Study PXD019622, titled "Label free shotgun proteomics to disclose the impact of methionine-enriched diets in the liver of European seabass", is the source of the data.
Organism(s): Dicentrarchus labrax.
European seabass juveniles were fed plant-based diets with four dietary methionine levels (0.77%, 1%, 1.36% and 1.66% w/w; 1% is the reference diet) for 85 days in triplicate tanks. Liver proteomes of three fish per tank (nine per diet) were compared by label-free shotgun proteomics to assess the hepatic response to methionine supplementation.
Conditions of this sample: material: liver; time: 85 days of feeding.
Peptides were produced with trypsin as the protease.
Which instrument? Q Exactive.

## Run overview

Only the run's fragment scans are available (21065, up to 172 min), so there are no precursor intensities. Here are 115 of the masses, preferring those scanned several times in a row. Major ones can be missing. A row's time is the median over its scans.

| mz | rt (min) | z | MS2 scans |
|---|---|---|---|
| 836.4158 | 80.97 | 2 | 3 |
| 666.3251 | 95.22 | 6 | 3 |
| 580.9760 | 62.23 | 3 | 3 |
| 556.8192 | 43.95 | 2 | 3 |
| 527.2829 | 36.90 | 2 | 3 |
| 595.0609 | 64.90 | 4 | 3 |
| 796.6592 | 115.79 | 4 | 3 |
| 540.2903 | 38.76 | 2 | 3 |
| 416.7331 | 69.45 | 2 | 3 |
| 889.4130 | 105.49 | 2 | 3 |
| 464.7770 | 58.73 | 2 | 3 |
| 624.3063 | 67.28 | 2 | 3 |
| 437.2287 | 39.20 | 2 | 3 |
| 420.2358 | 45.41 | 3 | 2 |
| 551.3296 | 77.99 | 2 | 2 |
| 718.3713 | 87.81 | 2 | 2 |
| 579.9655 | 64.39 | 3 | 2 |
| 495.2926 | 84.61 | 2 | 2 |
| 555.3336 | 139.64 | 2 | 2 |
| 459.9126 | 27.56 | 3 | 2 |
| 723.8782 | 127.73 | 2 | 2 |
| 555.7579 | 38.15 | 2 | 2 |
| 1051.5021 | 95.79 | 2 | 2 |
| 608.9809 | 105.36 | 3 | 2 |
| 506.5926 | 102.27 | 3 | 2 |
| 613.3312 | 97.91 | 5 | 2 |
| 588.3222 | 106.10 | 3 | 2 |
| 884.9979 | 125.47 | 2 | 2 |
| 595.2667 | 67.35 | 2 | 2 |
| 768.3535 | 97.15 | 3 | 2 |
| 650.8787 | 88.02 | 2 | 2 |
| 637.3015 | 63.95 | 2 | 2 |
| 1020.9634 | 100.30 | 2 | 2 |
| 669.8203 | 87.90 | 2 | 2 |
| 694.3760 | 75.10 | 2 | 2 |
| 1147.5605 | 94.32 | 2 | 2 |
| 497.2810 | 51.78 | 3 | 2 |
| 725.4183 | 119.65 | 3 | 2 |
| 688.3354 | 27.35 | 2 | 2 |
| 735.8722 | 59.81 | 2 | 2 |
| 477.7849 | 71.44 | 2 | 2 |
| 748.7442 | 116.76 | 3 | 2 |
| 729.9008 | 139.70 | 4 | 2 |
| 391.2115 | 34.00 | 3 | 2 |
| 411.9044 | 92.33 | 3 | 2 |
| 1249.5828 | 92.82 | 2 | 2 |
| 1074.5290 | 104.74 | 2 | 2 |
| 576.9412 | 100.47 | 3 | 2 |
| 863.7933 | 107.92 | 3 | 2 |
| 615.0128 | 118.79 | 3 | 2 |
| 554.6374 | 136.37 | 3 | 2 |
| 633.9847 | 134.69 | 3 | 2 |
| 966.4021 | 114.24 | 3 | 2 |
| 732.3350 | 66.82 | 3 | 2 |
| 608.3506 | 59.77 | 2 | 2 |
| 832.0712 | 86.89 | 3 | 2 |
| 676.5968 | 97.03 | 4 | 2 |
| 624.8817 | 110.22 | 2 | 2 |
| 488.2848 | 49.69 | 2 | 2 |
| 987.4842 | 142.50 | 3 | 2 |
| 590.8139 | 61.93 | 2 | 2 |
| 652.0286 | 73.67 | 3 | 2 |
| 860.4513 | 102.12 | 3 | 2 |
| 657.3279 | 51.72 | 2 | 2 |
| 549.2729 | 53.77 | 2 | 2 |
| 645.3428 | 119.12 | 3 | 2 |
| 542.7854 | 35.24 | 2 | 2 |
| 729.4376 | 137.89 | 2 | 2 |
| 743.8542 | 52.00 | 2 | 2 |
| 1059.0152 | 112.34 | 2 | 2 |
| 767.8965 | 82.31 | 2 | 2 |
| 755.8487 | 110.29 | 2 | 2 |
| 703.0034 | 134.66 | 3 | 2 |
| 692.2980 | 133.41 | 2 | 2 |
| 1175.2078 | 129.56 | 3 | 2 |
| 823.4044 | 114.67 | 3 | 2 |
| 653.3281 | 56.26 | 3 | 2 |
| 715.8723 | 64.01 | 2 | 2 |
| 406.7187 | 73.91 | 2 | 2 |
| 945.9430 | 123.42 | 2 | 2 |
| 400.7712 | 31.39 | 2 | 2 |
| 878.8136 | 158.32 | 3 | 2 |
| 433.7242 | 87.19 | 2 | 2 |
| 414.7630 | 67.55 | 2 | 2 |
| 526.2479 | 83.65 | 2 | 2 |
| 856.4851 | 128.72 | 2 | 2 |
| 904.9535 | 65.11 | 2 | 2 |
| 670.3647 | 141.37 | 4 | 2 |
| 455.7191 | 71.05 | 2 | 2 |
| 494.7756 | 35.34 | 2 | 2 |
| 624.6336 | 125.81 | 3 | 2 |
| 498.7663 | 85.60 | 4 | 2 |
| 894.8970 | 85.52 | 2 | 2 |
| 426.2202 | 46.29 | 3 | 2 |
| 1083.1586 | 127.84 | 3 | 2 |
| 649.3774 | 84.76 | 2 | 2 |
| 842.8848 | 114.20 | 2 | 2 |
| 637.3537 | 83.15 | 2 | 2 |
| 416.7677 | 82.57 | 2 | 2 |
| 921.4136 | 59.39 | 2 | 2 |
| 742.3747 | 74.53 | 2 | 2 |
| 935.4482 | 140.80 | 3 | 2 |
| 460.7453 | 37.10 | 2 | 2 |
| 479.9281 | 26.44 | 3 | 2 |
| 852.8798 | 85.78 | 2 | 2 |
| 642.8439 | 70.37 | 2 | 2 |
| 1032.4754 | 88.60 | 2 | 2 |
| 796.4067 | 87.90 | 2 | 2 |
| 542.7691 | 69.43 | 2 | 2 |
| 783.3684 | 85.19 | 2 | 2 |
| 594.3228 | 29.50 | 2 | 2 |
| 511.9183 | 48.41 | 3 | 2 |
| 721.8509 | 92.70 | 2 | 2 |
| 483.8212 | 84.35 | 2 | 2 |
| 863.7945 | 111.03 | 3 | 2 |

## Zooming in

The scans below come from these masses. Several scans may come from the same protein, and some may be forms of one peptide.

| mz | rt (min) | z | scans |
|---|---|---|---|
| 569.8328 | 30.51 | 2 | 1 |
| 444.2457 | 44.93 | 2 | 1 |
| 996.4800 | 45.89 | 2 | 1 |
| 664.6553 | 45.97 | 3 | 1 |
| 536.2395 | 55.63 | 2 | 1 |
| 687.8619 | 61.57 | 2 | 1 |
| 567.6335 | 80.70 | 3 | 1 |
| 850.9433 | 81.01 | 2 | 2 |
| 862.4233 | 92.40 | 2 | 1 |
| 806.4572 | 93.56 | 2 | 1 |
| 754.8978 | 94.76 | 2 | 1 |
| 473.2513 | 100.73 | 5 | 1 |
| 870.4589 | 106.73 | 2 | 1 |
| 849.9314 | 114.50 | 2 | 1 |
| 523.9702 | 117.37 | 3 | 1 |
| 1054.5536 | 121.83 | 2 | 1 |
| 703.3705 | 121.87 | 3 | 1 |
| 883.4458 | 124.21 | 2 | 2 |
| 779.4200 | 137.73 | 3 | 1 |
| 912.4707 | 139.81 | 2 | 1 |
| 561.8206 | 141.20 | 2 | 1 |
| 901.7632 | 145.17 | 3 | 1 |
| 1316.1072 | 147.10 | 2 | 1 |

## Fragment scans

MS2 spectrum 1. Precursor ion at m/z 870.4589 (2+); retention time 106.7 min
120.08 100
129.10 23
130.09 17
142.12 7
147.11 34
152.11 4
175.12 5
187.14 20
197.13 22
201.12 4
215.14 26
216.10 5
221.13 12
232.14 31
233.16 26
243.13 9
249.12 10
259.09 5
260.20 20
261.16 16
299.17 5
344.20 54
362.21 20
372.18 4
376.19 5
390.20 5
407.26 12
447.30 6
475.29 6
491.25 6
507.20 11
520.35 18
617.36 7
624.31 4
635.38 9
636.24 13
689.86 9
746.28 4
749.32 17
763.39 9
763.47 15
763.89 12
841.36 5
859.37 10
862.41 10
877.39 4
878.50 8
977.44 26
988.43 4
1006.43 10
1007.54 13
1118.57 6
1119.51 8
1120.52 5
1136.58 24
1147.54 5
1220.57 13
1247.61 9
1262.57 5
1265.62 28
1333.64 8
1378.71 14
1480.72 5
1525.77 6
Peaks accounted for: y1 +K = 147.11; y2 +I = 260.20; y3 +F = 407.26; y4 +L = 520.35; y5 +D = 635.38; y6 +K = 763.47; y7 +D = 878.50; y8 +E = 1007.54; y9 +E = 1136.58; y10 +E = 1265.62; y11 +L = 1378.71; y11(2+) = 689.86; y12 +F = 1525.77; y12(2+) = 763.39; b2 +LT = 215.14; b3 +F = 362.21; b4 +L = 475.29; b10 = 1220.57; b11 +L = 1333.64; b12 +F = 1480.72; y1-H2O = 129.10; y1-NH3 = 130.09; y5-H2O = 617.36; y9-H2O = 1118.57; y10-H2O = 1247.61; y10-H2O(2+) = 624.31; b2-H2O = 197.13; b3-H2O = 344.20; a2 = 187.14; a4 = 447.30; int TF-CO = 221.13; int FL-CO = 233.16; int LE = 243.13; int TF = 249.12; int EE = 259.09; int FL = 261.16; int LEE = 372.18; int DLF = 376.19; int FLE = 390.20; int TFLE = 491.25; Imm-F = 120.08; y12(2+) isotope = 763.89
Putative peptide: LTFLEEEDKDLFIK 0.99

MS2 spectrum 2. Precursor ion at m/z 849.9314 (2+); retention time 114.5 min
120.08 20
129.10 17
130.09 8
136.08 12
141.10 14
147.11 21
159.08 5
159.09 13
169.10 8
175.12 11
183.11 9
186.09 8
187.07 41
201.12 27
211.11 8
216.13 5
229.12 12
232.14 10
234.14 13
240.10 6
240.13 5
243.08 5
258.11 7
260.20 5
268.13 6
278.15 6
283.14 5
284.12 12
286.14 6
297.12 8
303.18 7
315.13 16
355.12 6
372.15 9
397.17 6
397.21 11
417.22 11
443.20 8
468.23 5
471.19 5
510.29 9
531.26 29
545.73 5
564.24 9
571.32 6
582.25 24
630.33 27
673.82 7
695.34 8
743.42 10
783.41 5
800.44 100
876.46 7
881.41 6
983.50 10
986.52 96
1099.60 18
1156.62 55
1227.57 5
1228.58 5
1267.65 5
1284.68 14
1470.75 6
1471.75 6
Peaks accounted for: y1 +R = 175.12; y2 +G = 232.14; y3 +A = 303.18; y4 +N = 417.22; y5 +N = 531.26; y6 +V = 630.33; y7 +L = 743.42; y8 +G = 800.44; y9 +W = 986.52; y10 +L = 1099.60; y11 +G = 1156.62; y12 +Q = 1284.68; y14 +GE = 1470.75; b2 +EV = 229.12; b3 +G = 286.14; y8-NH3 = 783.41; y12-NH3 = 1267.65; b2-H2O = 211.11; b3-H2O = 268.13; b4-H2O = 397.17; b6-H2O = 582.25; b7-H2O = 695.34; b8-H2O = 881.41; a2 = 201.12; int GE-CO = 159.08; int QG = 186.09; int GE = 187.07; int EQ-H2O = 240.10; int EQ = 258.11; int GEQ-H2O = 297.12; int GEQ = 315.13; int GEQG = 372.15; Imm-W = 159.09; y14 isotope = 1471.75
Putative peptide: EVGEQGLWGLVNNAGR 0.99

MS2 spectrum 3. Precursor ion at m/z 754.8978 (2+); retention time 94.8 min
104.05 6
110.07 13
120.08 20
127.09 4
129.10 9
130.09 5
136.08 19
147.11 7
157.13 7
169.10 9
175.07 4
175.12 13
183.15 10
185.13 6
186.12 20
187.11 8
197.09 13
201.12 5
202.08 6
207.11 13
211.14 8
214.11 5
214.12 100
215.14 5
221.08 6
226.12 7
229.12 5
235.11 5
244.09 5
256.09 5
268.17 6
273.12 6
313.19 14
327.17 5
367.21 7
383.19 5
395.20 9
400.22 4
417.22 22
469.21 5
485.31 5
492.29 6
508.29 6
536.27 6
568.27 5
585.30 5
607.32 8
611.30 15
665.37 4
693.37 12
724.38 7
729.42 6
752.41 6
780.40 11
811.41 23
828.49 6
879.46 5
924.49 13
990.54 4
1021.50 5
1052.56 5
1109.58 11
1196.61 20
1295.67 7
Peaks accounted for: y4 = 417.22; y6 +GH = 611.30; y7 +L = 724.38; y8 +S = 811.41; y9 +I = 924.49; y11 +GA = 1052.56; y12 +G = 1109.58; y13 +S = 1196.61; y14 +V = 1295.67; b2 +VN = 214.12; b3 +V = 313.19; b4 +S = 400.22; b7 +GGA = 585.30; b2-NH3 = 197.09; b4-NH3 = 383.19; b7-NH3 = 568.27; a2 = 186.12; int AI-CO = 157.13; int VS-H2O = 169.10; int PI-CO = 183.15; int AI = 185.13; int VS = 187.11; int IS = 201.12; int SGG = 202.08; int PI = 211.14; int PIG = 268.17; int SGGA = 273.12; int SLGH = 395.20; Imm-M = 104.05; Imm-H = 110.07
Putative peptide: VNVSGGAISLGHPIGM 0.99

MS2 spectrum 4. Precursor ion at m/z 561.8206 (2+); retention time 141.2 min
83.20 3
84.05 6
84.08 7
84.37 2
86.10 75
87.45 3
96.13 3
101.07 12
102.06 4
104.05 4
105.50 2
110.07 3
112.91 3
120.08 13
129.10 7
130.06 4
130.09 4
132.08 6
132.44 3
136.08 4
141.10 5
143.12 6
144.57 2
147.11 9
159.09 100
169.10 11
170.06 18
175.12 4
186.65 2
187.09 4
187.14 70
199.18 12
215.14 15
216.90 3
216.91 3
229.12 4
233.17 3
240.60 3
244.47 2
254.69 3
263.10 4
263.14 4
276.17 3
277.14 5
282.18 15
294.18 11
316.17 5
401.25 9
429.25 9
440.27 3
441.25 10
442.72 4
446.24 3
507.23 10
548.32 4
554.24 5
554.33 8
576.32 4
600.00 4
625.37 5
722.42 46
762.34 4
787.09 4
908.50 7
Peaks accounted for: y1 +K = 147.11; y2 +F = 294.18; y3 +F = 441.25; y4 +L = 554.33; y5 +A = 625.37; y6 +P = 722.42; y7 +W = 908.50; b2 +TL = 215.14; y1-H2O = 129.10; y1-NH3 = 130.09; y2-H2O = 276.17; y7-NH3(2+) = 446.24; a2 = 187.14; int PA-CO = 141.10; int PA = 169.10; int PAL = 282.18; int PALF = 429.25; int PALFF = 576.32; Imm-K-NH3 = 84.08; Imm-L/I = 86.10; Imm-F = 120.08; Imm-W = 159.09
Putative peptide: TLWPALFFK 0.99

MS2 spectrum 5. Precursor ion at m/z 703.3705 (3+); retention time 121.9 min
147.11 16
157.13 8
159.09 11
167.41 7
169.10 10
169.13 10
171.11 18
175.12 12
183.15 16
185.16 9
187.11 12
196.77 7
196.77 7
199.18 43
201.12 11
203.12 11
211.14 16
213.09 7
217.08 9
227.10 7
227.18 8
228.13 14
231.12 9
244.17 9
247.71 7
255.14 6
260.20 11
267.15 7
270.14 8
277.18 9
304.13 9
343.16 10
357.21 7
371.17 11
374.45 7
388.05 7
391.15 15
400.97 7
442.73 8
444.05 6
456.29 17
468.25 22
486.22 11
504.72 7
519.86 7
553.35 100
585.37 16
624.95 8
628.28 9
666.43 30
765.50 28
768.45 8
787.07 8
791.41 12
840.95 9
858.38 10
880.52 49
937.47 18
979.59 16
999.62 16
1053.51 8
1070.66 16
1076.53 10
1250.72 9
Peaks accounted for: y1 +R = 175.12; y4 +ALP = 456.29; y5 +P = 553.35; y5(2+) = 277.18; y6 +L = 666.43; y7 +V = 765.50; y8 +D = 880.52; y9 +V = 979.59; y12 +PSS = 1250.72; b2 +MV = 231.12; b3 +C[Carbamidomethyl] = 391.15; b7 = 858.38; y2-NH3 = 255.14; a2 = 203.12; int C[Carbamidomethyl]PL = 371.17; int PLEQ = 468.25; int PSSVD = 486.22
Putative peptide: MVC[Carbamidomethyl]PLEQPSSVDVLPALPR 0.99

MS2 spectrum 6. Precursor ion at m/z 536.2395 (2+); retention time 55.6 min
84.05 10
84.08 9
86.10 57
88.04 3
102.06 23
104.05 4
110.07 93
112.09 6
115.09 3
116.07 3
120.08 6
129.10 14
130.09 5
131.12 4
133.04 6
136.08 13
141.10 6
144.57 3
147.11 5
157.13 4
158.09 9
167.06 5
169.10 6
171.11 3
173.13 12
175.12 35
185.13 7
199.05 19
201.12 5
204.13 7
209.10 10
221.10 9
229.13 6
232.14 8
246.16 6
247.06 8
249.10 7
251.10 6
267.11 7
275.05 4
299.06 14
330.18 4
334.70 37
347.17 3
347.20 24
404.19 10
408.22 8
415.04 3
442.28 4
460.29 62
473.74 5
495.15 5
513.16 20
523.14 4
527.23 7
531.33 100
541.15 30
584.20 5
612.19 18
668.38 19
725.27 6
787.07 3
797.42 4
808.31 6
Peaks accounted for: y1 +R = 175.12; y2 +A = 246.16; y3 +T = 347.20; y4 +L = 460.29; y5 +A = 531.33; y6 +H = 668.38; y6(2+) = 334.70; y7 +E = 797.42; b2 +C[Pyro-carbamidomethyl]M = 275.05; b4 +EH = 541.15; b5 +A = 612.19; b6 +L = 725.27; y1-NH3 = 158.09; y2-NH3 = 229.13; y3-NH3 = 330.18; y4-H2O = 442.28; b4-H2O = 523.14; b7-H2O = 808.31; a2 = 247.06; a4 = 513.16; a5 = 584.20; precursor-H2O(2+) = 527.23; int AL-CO = 157.13; int AL = 185.13; int HA = 209.10; int EH-H2O = 249.10; int EH = 267.11; Imm-E-H2O = 84.05; Imm-L/I = 86.10; Imm-E = 102.06; Imm-M = 104.05; Imm-H = 110.07; Imm-R-NH3 = 112.09
Putative peptide: C[Pyro-carbamidomethyl]MEHALTAR 0.75

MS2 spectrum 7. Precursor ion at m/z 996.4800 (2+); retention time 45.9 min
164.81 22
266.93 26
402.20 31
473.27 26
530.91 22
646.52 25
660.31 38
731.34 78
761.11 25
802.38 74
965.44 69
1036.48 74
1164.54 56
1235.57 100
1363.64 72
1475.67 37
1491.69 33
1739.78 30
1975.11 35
Peaks accounted for: y5 = 660.31; y6 +A = 731.34; y7 +A = 802.38; y8 +Y = 965.44; y9 +A = 1036.48; y10 +Q = 1164.54; y11 +A = 1235.57; y12 +Q = 1363.64; y13 +Q = 1491.69; int SSNL = 402.20
Putative peptide: VSSNLQQAQAYAANENQR 0.99

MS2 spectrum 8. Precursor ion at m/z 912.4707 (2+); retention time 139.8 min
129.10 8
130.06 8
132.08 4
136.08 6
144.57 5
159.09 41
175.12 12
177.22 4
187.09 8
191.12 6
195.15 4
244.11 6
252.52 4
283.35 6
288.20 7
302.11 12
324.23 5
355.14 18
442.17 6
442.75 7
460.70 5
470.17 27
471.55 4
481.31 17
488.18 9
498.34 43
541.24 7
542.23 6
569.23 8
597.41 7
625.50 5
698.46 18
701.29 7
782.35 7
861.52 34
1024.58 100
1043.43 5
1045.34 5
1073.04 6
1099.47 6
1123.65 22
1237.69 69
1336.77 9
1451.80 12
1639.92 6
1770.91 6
Peaks accounted for: y1 +R = 175.12; y2 +I = 288.20; y4 +PL = 498.34; y5 +V = 597.41; y6 +T = 698.46; y7 +Y = 861.52; y8 +Y = 1024.58; y9 +V = 1123.65; y10 +N = 1237.69; y11 +V = 1336.77; y12 +D = 1451.80; b4 = 488.18; b6 +VN = 701.29; y4-NH3 = 481.31; b3-H2O = 355.14; b4-H2O = 470.17; b5-H2O = 569.23; b7-H2O = 782.35; int GW = 244.11; int WD = 302.11; int PLI = 324.23; Imm-Y = 136.08; Imm-W = 159.09
Putative peptide: EGWDVNVYYTVPLIR 0.99

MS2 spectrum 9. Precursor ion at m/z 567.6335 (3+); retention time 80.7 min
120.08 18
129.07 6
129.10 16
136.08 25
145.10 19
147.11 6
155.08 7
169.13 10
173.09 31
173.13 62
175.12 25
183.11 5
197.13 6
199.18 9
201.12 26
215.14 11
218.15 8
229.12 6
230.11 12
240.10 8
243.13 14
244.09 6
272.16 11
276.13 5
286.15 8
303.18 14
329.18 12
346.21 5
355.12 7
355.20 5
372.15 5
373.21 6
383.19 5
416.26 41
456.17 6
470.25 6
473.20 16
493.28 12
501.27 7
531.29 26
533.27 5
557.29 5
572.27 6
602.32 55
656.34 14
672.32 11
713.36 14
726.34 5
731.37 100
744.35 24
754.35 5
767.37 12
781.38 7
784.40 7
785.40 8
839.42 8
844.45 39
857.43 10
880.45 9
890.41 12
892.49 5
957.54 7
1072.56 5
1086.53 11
Peaks accounted for: y1 +R = 175.12; y2 +Q = 303.18; y3 +L = 416.26; y4 +D = 531.29; y5 +A = 602.32; y6 +E = 731.37; y7 +I = 844.45; y8 +L = 957.54; y9 +D = 1072.56; b2 +TA = 173.09; b3 +V = 272.16; b4 +T = 373.21; b5 +Q = 501.27; b7 +QD = 744.35; b8 +L = 857.43; y2-NH3 = 286.15; y6-H2O = 713.36; b2-H2O = 155.08; b4-H2O = 355.20; b7-H2O = 726.34; b8-H2O = 839.42; a2 = 145.10; int VT-CO = 173.13; int VT-H2O = 183.11; int VT = 201.12; int IE-CO = 215.14; int DL = 229.12; int TQ = 230.11; int IE = 243.13; int QD = 244.09; int VTQ = 329.18; int QQD = 372.15; int TQQD = 473.20
Putative peptide: TAVTQQDLIEADLQR 0.99

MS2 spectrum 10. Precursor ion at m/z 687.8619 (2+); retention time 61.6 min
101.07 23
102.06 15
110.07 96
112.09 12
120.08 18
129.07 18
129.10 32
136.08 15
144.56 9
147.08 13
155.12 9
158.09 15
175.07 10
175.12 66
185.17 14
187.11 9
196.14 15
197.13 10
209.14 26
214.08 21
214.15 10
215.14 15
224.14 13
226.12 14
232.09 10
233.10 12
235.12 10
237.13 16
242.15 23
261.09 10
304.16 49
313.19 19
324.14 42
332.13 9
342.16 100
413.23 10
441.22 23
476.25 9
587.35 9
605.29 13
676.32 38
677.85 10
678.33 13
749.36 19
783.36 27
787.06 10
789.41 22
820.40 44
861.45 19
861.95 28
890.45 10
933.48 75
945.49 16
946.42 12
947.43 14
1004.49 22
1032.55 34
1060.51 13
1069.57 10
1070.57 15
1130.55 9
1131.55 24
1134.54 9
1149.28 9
Peaks accounted for: y1 +R = 175.12; y2 +E = 304.16; y5 +C[Carbamidomethyl]LT = 678.33; y6 +A = 749.36; y7 +A = 820.40; y8 +I = 933.48; y9 +V = 1032.55; b3 +GFH = 342.16; b4 +V = 441.22; y1-NH3 = 158.09; b3-H2O = 324.14; b9-H2O(2+) = 476.25; a4 = 413.23; int LT-H2O = 197.13; int HV-CO = 209.14; int LT = 215.14; int HV = 237.13; Imm-E = 102.06; Imm-H = 110.07; Imm-R-NH3 = 112.09; Imm-F = 120.08
Putative peptide: GFHVIAAC[Carbamidomethyl]LTER with an M+1 precursor 0.90

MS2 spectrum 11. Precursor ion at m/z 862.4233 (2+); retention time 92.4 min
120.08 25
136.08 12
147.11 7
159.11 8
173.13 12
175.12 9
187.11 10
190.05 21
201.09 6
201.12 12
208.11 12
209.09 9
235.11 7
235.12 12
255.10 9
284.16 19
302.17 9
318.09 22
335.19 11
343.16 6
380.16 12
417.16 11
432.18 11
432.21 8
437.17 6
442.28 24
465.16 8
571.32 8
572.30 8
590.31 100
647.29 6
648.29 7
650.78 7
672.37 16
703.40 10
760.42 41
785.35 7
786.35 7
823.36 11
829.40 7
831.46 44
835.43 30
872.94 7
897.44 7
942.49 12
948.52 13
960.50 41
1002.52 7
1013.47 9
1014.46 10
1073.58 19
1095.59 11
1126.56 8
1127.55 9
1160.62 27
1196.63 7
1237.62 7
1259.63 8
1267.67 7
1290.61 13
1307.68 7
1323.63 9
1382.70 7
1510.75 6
Peaks accounted for: y1 +K = 147.11; y3 +ST = 335.19; y6 +PSA = 590.31; y7 +L = 703.40; y8 +G = 760.42; y9 +A = 831.46; y10 +E = 960.50; y11 +L = 1073.58; y12 +S = 1160.62; y13 +F = 1307.68; b2 +VS = 187.11; b4 +DD = 417.16; y6-H2O = 572.30; y10-H2O = 942.49; a2 = 159.11; int SL-CO = 173.13; int EA = 201.09; int SL = 201.12; int FS = 235.11; int SDD = 318.09; int PSAS = 343.16; int SDDF = 465.16; Imm-F = 120.08
Putative peptide: VSDDFSLEAGLPSASTK 0.99

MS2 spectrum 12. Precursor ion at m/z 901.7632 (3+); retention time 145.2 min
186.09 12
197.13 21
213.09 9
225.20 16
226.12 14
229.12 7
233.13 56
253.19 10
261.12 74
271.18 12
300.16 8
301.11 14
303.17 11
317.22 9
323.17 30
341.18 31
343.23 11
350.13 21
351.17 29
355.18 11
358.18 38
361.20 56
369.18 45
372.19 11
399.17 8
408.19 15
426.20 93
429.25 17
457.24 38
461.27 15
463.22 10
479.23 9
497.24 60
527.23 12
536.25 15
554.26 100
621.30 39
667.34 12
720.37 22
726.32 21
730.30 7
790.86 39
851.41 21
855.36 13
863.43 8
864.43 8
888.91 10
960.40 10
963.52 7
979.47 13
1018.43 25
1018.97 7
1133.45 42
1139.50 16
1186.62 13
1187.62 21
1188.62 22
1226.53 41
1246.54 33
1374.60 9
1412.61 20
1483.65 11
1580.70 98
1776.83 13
Peaks accounted for: y3 +GLK = 317.22; y5 +GS = 461.27; y6 +C[Carbamidomethyl] = 621.30; y7 +V = 720.37; y8 +M = 851.41; y9 +Q = 979.47; y10 +C[Carbamidomethyl] = 1139.50; y11 +S = 1226.53; y12 +W = 1412.61; y13 +A = 1483.65; y14 +P = 1580.70; y14(2+) = 790.86; y16 +PV = 1776.83; y16(2+) = 888.91; y18(2+) +PY = 1018.97; b4 = 369.18; b5 +G = 426.20; b6 +A = 497.24; b7 +G = 554.26; b8 +I = 667.34; b4-H2O = 351.17; b5-H2O = 408.19; b6-H2O = 479.23; b7-H2O = 536.25; a4 = 341.18; int GAG = 186.09; int PV = 197.13; int PY-CO = 233.13; int PY = 261.12; int PAW = 355.18; int PYP = 358.18; int PYPV = 457.24; int PAWSC[Carbamidomethyl]Q = 730.30
Putative peptide: [Gln->pyro-Glu]-QASVGAGIPYPVPAWSC[Carbamidomethyl]QMVC[Carbamidomethyl]GSGLK 0.99

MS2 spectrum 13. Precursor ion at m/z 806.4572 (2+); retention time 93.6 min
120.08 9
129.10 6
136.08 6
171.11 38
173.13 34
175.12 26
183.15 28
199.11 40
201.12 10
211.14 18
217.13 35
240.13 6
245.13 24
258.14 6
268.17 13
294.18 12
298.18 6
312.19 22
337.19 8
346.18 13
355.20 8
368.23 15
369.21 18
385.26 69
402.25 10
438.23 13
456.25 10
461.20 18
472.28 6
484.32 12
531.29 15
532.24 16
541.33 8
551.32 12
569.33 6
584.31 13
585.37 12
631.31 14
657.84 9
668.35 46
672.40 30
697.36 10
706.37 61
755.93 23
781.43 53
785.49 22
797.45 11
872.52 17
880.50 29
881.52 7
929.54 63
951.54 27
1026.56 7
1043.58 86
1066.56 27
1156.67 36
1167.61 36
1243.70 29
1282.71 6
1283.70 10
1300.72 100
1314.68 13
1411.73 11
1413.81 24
Peaks accounted for: y1 +R = 175.12; y3 +PL = 385.26; y4 +V = 484.32; y5 +T = 585.37; y6 +S = 672.40; y7 +L = 785.49; y8 +S = 872.52; y9 +G = 929.54; y10 +N = 1043.58; y11 +L = 1156.67; y12 +S = 1243.70; y13 +G = 1300.72; y14 +I = 1413.81; y15(2+) +P = 755.93; b2 +TP = 199.11; b3 +I = 312.19; b4 +G = 369.21; b5 +S = 456.25; b6 +L = 569.33; y3-NH3 = 368.23; y10-NH3 = 1026.56; y13-H2O = 1282.71; y13-NH3 = 1283.70; b3-H2O = 294.18; b5-H2O = 438.23; b6-H2O = 551.32; a2 = 171.11; a6 = 541.33; precursor-H2O(2+) = 797.45; int PI-CO = 183.15; int PI = 211.14; int IGS-H2O = 240.13; int IGS = 258.14; int PIG = 268.17; int PIGS = 355.20
Putative peptide: TPIGSLNGSLSTVPLR 0.99
Further peaks fit a co-eluting peptide: SLPFTDAVIHEVQR [z=2] - b2 = 201.12; b3 = 298.18; y3 = 402.25; y4 = 531.29; y5 = 668.35; y6 = 781.43; y7 = 880.50; y8 = 951.54; y9 = 1066.56; y10 = 1167.61; y11 = 1314.68; y12 = 1411.73

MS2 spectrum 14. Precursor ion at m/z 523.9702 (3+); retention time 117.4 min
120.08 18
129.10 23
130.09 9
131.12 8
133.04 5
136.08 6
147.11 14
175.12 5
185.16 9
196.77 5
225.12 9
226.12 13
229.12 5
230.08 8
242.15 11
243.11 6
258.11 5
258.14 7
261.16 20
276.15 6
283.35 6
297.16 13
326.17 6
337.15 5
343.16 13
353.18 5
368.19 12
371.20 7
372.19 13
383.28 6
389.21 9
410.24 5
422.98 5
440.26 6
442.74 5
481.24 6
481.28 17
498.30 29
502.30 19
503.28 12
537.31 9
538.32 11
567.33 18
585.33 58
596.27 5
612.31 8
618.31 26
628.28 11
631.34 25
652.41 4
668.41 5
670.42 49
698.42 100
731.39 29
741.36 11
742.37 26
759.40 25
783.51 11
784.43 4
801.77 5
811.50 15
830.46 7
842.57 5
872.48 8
Peaks accounted for: y1 +K = 147.11; y2 +N = 261.16; y3 +Q = 389.21; y4 +L = 502.30; y5 +E = 631.34; y6 +Q = 759.40; y7 +I = 872.48; b3 +RLL = 383.28; b4 +D = 498.30; b5 +S = 585.33; b6 +L = 698.42; b7 +I = 811.50; y1-H2O = 129.10; y1-NH3 = 130.09; y3-H2O = 371.20; y3-NH3 = 372.19; y6-NH3 = 742.37; b4-NH3 = 481.28; b5-H2O = 567.33; a6 = 670.42; a7 = 783.51; int LD = 229.12; int IQ = 242.15; int QN = 243.11; int QE = 258.11
Putative peptide: RLLDSLIQELQNK 0.99

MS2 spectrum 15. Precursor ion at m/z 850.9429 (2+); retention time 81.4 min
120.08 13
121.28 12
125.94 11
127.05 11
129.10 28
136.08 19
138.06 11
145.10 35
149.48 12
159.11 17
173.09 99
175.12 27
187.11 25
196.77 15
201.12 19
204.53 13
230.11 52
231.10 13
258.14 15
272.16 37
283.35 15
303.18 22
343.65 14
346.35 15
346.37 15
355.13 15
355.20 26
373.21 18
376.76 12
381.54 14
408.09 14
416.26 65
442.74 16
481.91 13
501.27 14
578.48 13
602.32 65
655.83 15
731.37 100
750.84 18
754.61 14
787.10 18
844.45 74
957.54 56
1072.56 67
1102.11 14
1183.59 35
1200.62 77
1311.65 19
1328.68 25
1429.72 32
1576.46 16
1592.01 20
The same neutral mass as scan 9, in a different charge state. Shared peaks include scan 9's y1, y2, y3, y5, y6, y7, y8 and y9.
Peaks accounted for: y1 +R = 175.12; y2 +Q = 303.18; y3 +L = 416.26; y5 +AD = 602.32; y6 +E = 731.37; y7 +I = 844.45; y8 +L = 957.54; y9 +D = 1072.56; y10 +Q = 1200.62; y11 +Q = 1328.68; y12 +T = 1429.72; b2 +TA = 173.09; b3 +V = 272.16; b4 +T = 373.21; b5 +Q = 501.27; y10-NH3 = 1183.59; y11-NH3 = 1311.65; y11-H2O(2+) = 655.83; b4-H2O = 355.20; a2 = 145.10; int VT = 201.12; int TQ = 230.11
Putative peptide: TAVTQQDLIEADLQR 0.99

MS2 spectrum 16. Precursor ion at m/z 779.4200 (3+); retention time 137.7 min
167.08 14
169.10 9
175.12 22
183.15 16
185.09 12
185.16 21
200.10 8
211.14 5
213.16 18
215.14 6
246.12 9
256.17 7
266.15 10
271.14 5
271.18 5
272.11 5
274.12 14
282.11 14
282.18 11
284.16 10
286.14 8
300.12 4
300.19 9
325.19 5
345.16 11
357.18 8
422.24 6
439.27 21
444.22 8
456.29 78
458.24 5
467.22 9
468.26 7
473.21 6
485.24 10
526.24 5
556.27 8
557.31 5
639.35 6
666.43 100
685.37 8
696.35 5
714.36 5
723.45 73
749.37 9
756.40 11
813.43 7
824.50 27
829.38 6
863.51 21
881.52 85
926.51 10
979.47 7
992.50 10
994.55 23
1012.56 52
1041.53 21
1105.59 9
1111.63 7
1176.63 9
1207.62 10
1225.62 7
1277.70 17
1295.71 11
Peaks accounted for: y1 +R = 175.12; y4 +PAI = 456.29; y6 +PI = 666.43; y7 +G = 723.45; y8 +T = 824.50; y9 +G = 881.52; y10 +M = 1012.56; y11 +V = 1111.63; y13 +PS = 1295.71; b2 +IV = 213.16; b3 +S = 300.19; b5 +WA = 557.31; b6 +Q = 685.37; b7 +A = 756.40; b8 +G = 813.43; b9 +L = 926.51; b10 +D = 1041.53; b12 +PS = 1225.62; y2-NH3 = 271.18; y4-NH3 = 439.27; y9-H2O = 863.51; y10-H2O = 994.55; y13-H2O = 1277.70; y13-H2O(2+) = 639.35; b3-H2O = 282.18; b4-H2O = 468.26; b12-H2O = 1207.62; a2 = 185.16; int PS-H2O = 167.08; int PA = 169.10; int PI-CO = 183.15; int PS = 185.09; int AQ = 200.10; int PI = 211.14; int SW-CO = 246.12; int PSV-H2O = 266.15; int AQA = 271.14; int SW = 274.12; int DPS-H2O = 282.11; int PSV = 284.16; int GLD = 286.14; int DPS = 300.12; int SWA = 345.16; int AGLD = 357.18; int VSWA = 444.22; int SWAQ = 473.21
Putative peptide: IVSWAQAGLDPSVMGTGPIPAIR 0.99

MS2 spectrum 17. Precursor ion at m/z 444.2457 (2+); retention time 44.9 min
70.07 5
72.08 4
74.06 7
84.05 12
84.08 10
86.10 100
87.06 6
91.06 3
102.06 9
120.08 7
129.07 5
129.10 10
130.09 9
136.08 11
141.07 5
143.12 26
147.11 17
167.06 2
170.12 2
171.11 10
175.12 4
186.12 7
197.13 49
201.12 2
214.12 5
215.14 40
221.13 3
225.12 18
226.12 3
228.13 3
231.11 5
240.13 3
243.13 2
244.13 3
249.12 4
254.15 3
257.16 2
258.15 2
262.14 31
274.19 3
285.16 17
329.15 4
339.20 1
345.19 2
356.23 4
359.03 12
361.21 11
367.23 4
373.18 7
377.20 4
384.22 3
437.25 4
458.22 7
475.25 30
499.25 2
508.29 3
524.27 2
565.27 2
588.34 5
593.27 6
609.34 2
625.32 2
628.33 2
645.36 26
Peaks accounted for: y1 +K = 147.11; y2 +D = 262.14; y3 +V = 361.21; y4 +N = 475.25; y5 +L = 588.34; y6 +G = 645.36; b2 +EL = 243.13; y1-H2O = 129.10; y1-NH3 = 130.09; y2-H2O = 244.13; y4-NH3 = 458.22; y6-NH3 = 628.33; b2-H2O = 225.12; a1 = 102.06; a2 = 215.14; int LG-CO = 143.12; int LG = 171.11; int NV-CO = 186.12; int NV = 214.12; int LN = 228.13; int GLN = 285.16; int NVD = 329.15; int GLNV = 384.22; Imm-V = 72.08; Imm-E-H2O = 84.05; Imm-K-NH3 = 84.08; Imm-L/I = 86.10; Imm-N = 87.06
Putative peptide: ELGLNVDK 0.99

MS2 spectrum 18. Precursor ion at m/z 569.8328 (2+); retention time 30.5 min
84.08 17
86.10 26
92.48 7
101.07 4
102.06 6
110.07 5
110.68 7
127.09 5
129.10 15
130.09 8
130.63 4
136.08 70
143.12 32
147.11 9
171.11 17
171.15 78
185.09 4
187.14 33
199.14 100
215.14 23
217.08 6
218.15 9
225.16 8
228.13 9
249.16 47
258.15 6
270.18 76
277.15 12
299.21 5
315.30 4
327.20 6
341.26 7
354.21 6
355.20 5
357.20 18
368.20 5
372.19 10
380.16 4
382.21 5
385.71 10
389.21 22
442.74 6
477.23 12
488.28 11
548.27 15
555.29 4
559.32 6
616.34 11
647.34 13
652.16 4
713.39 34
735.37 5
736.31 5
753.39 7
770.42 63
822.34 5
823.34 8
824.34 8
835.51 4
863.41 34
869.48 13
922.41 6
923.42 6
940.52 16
Peaks accounted for: y1 +K = 147.11; y3 +NQ = 389.21; y4 +V = 488.28; y5 +A = 559.32; y6 +G = 616.34; y7 +P = 713.39; y7(2+) = 357.20; y8 +G = 770.42; y8(2+) = 385.71; y9 +V = 869.48; y10 +A = 940.52; b2 +VV = 199.14; b3 +A = 270.18; y1-H2O = 129.10; y1-NH3 = 130.09; y2-NH3 = 258.15; y3-NH3 = 372.19; y8-NH3 = 753.39; a2 = 171.15; int VA-CO = 143.12; int VA = 171.11; int AVG = 228.13; int VAVG = 327.20; Imm-K-NH3 = 84.08; Imm-Q = 101.07
Putative peptide: VVAVGPGAVNQK 0.99

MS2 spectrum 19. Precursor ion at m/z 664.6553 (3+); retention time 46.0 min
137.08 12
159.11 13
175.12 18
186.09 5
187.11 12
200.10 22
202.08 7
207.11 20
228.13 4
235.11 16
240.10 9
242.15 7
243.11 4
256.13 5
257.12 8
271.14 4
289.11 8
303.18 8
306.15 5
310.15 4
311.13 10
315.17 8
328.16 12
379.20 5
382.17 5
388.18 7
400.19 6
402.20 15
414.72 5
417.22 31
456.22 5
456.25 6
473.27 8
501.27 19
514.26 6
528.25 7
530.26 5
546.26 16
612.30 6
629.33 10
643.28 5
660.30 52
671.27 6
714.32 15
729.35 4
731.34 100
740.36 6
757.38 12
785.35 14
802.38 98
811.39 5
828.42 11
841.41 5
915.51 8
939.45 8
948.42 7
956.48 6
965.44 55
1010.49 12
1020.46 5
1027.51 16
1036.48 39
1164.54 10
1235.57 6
The same neutral mass as scan 7, in a different charge state and at about the same time. The peaks in common include scan 7's y5, y6, y7, y8, y9, y10 and y11.
Peaks accounted for: y1 +R = 175.12; y2 +Q = 303.18; y3 +N = 417.22; y4 +E = 546.26; y5 +N = 660.30; y6 +A = 731.34; y7 +A = 802.38; y8 +Y = 965.44; y9 +A = 1036.48; y10 +Q = 1164.54; y11 +A = 1235.57; b2 +VS = 187.11; b4 +SN = 388.18; b5 +L = 501.27; b6 +Q = 629.33; b7 +Q = 757.38; b8 +A = 828.42; b9 +Q = 956.48; b10 +A = 1027.51; y3-NH3 = 400.19; y4-H2O = 528.25; y5-NH3 = 643.28; y6-NH3 = 714.32; y7-NH3 = 785.35; y8-NH3 = 948.42; b3-H2O = 256.13; b6-NH3 = 612.30; b7-NH3 = 740.36; b8-NH3 = 811.39; b9-NH3 = 939.45; b10-NH3 = 1010.49; a2 = 159.11; a5 = 473.27; int AN = 186.09; int QA = 200.10; int SN = 202.08; int AY-CO = 207.11; int NL = 228.13; int AY = 235.11; int LQ = 242.15; int NQ = 243.11; int QQ = 257.12; int AQA = 271.14; int SSN = 289.11; int AYA = 306.15; int SNL = 315.17; int QQA = 328.16; int SSNL = 402.20; int QQAQ = 456.22
Putative peptide: VSSNLQQAQAYAANENQR 0.99

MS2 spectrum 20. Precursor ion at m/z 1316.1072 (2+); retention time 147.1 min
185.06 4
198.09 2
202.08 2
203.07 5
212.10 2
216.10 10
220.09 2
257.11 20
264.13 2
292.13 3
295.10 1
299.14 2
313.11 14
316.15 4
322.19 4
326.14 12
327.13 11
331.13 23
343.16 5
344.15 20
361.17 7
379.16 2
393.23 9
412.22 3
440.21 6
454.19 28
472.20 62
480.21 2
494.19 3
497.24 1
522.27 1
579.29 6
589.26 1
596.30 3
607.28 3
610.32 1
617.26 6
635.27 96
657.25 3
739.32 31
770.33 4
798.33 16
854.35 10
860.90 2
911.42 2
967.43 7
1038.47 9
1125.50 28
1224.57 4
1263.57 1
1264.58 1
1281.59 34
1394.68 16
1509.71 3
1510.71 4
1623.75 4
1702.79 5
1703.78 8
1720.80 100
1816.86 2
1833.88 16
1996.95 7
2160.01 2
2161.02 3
Peaks accounted for: y2 +FR = 322.19; y3 +A = 393.23; y4 +E = 522.27; y5 +G = 579.29; y6 +C[Carbamidomethyl] = 739.32; y7 +D = 854.35; y8 +L = 967.43; y9 +A = 1038.47; y10 +S = 1125.50; y11 +V = 1224.57; y12 +G = 1281.59; y13 +I = 1394.68; y14 +D = 1509.71; y15 +N = 1623.75; y16 +P = 1720.80; y16(2+) = 860.90; y17 +L = 1833.88; y18 +Y = 1996.95; y19 +Y = 2160.01; b2 +[Acetyl]-VD = 257.11; b3 +S = 344.15; b4 +Q = 472.20; b5 +Y = 635.27; b6 +Y = 798.33; b7 +L = 911.42; y12-H2O = 1263.57; y12-NH3 = 1264.58; y16-H2O = 1702.79; y16-NH3 = 1703.78; y17-NH3 = 1816.86; b3-H2O = 326.14; b4-H2O = 454.19; b5-H2O = 617.26; a3 = 316.15; a5 = 607.28; a6 = 770.33; int DS-H2O = 185.06; int SQ-H2O = 198.09; int DS = 203.07; int PN = 212.10; int SQ = 216.10; int QY-CO = 264.13; int QY = 292.13; int DSQ-H2O = 313.11; int PND = 327.13; int DSQ = 331.13; int NDI = 343.16; int SQY = 379.16; int LPND = 440.21; int DSQY = 494.19; int PNDIG = 497.24; int PNDIGV = 596.30; y14 isotope = 1510.71; y19 isotope = 2161.02
Putative peptide: [Acetyl]-VDSQYYLPNDIGVSALDC[Carbamidomethyl]GEAFR 0.99

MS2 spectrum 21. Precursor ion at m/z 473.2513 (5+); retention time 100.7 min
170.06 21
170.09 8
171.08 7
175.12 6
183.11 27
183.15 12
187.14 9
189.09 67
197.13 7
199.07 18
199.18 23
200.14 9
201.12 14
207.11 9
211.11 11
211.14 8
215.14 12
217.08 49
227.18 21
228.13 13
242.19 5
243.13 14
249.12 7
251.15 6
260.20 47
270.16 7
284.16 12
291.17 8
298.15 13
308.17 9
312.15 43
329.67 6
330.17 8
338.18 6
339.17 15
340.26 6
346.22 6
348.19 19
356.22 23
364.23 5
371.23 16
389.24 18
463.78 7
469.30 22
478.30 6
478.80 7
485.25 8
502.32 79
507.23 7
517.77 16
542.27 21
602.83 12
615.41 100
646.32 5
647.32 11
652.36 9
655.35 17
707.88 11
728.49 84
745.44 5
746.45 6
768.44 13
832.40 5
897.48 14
Peaks accounted for: y3 +SGK = 291.17; y4 +G = 348.19; y5 +H = 485.25; y6 +G = 542.27; y7 +L = 655.35; y8 +L = 768.44; y9 +E = 897.48; y10(2+) +H = 517.77; y12(2+) +GL = 602.83; y13(2+) +V = 652.36; b7 = 832.40; y14-NH3(2+) = 707.88; b2-NH3 = 298.15
Putative peptide: WKGPSFEVQVGLHELLGHGSGK 0.90

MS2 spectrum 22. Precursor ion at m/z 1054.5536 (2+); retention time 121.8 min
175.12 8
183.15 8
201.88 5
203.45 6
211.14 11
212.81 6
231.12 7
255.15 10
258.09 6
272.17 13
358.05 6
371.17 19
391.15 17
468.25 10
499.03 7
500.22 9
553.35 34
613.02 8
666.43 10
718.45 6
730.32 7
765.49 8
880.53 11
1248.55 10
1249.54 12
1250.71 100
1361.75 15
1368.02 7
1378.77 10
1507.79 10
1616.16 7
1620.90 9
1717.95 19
Same neutral mass as scan 5, in a different charge state and at about the same time. Shared peaks include that scan's b2, b3, y1, y5, y6, y7, y8 and y12.
Peaks accounted for: y1 +R = 175.12; y2 +P = 272.17; y5 +PAL = 553.35; y6 +L = 666.43; y7 +V = 765.49; y8 +D = 880.53; y12 = 1250.71; y13 +Q = 1378.77; y15 +LE = 1620.90; y16 +P = 1717.95; b2 +MV = 231.12; b3 +C[Carbamidomethyl] = 391.15; b6 +PLE = 730.32; y2-NH3 = 255.15; y13-NH3 = 1361.75; int PL-CO = 183.15; int PL = 211.14; int C[Carbamidomethyl]P = 258.09; int C[Carbamidomethyl]PL = 371.17; int PLEQ = 468.25; int C[Carbamidomethyl]PLE = 500.22
Putative peptide: MVC[Carbamidomethyl]PLEQPSSVDVLPALPR 0.90

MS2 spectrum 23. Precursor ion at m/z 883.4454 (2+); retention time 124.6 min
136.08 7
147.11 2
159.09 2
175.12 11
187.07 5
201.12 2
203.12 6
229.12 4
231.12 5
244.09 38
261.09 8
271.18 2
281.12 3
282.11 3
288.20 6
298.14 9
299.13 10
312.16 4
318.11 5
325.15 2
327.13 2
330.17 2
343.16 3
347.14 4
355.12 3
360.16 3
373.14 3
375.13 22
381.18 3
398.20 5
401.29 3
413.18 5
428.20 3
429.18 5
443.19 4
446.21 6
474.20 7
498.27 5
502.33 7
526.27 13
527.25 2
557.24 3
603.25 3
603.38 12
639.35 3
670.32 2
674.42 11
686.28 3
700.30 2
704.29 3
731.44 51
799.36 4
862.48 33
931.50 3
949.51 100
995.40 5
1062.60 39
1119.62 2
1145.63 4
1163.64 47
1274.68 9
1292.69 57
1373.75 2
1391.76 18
Peaks accounted for: -
Putative peptide: unknown

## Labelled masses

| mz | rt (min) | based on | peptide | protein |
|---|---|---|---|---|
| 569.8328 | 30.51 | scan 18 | VVAVGPGAVNQK | 10 kDa heat shock protein, mitochondrial (A0A8K2A5H0) |
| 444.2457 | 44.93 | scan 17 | ELGLNVDK | Acetyl-CoA acetyltransferase 2 (A0A8C4HHW6) |
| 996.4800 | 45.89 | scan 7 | VSSNLQQAQAYAANENQR | dpp3 |
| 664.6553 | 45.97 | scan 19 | VSSNLQQAQAYAANENQR | dpp3 |
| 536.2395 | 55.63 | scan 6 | C[Pyro-carbamidomethyl]MEHALTAR (uncertain) | rdh1, if the peptide is right |
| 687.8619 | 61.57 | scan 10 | GFHVIAAC[Carbamidomethyl]LTER with an M+1 precursor | rdh1 |
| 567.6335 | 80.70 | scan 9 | TAVTQQDLIEADLQR | rdh1 |
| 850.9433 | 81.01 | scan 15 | TAVTQQDLIEADLQR | rdh1 |
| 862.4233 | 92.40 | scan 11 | VSDDFSLEAGLPSASTK | cast |
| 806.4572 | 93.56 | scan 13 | TPIGSLNGSLSTVPLR | Acetyl-CoA acetyltransferase 2 (A0A8C4HHW6) |
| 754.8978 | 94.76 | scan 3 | VNVSGGAISLGHPIGM | Acetyl-CoA acetyltransferase 2 (A0A8C4HHW6) |
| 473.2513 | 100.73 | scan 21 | WKGPSFEVQVGLHELLGHGSGK | dpp3 |
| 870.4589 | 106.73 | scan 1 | LTFLEEEDKDLFIK | dpp3 |
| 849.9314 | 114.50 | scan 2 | EVGEQGLWGLVNNAGR | rdh1 |
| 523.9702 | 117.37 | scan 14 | RLLDSLIQELQNK | Signal transducer and activator of transcription (A0A8P4G957) |
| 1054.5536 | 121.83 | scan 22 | MVC[Carbamidomethyl]PLEQPSSVDVLPALPR | cast |
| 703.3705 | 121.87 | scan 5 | MVC[Carbamidomethyl]PLEQPSSVDVLPALPR | cast |
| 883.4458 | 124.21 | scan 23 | unlabelled | - |
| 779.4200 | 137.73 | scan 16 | IVSWAQAGLDPSVMGTGPIPAIR | Acetyl-CoA acetyltransferase 2 (A0A8C4HHW6) |
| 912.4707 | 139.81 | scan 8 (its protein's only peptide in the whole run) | EGWDVNVYYTVPLIR | Nipsnap homolog 1 (C. elegans) (A0A8C4F6L0) (rests on one peptide) |
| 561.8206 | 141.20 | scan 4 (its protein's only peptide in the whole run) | TLWPALFFK | dhrs7b (rests on one peptide) |
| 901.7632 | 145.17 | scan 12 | [Gln->pyro-Glu]-QASVGAGIPYPVPAWSC[Carbamidomethyl]QMVC[Carbamidomethyl]GSGLK | Acetyl-CoA acetyltransferase 2 (A0A8C4HHW6) |
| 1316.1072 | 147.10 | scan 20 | [Acetyl]-VDSQYYLPNDIGVSALDC[Carbamidomethyl]GEAFR | dpp3 |

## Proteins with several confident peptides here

- Scans 1, 7, 19, 20 and 21: 4 peptides of Dipeptidyl peptidase 3 (dpp3, A0A8C4DG59). These scans cover residues 61-83, 316-333 and 482-517 of its 785 residues.
- Scans 2, 9, 10 and 15: 3 peptides of Retinol dehydrogenase 1 (rdh1, A0A8C4IL34). These scans cover residues 103-114, 150-165 and 261-275 of its 363 residues. Scan 6 may belong here too.
- Scans 3, 12, 13, 16 and 17: 5 peptides of Acetyl-CoA acetyltransferase 2 (A0A8C4HHW6). These scans cover residues 16-31, 72-97, 280-302 and 334-357 of its 397 residues.
- Scans 5, 11 and 22: 2 peptides of Calpastatin (cast, A0A8C4INJ2). These scans cover residues 491-507 and 869-887 of its 1242 residues.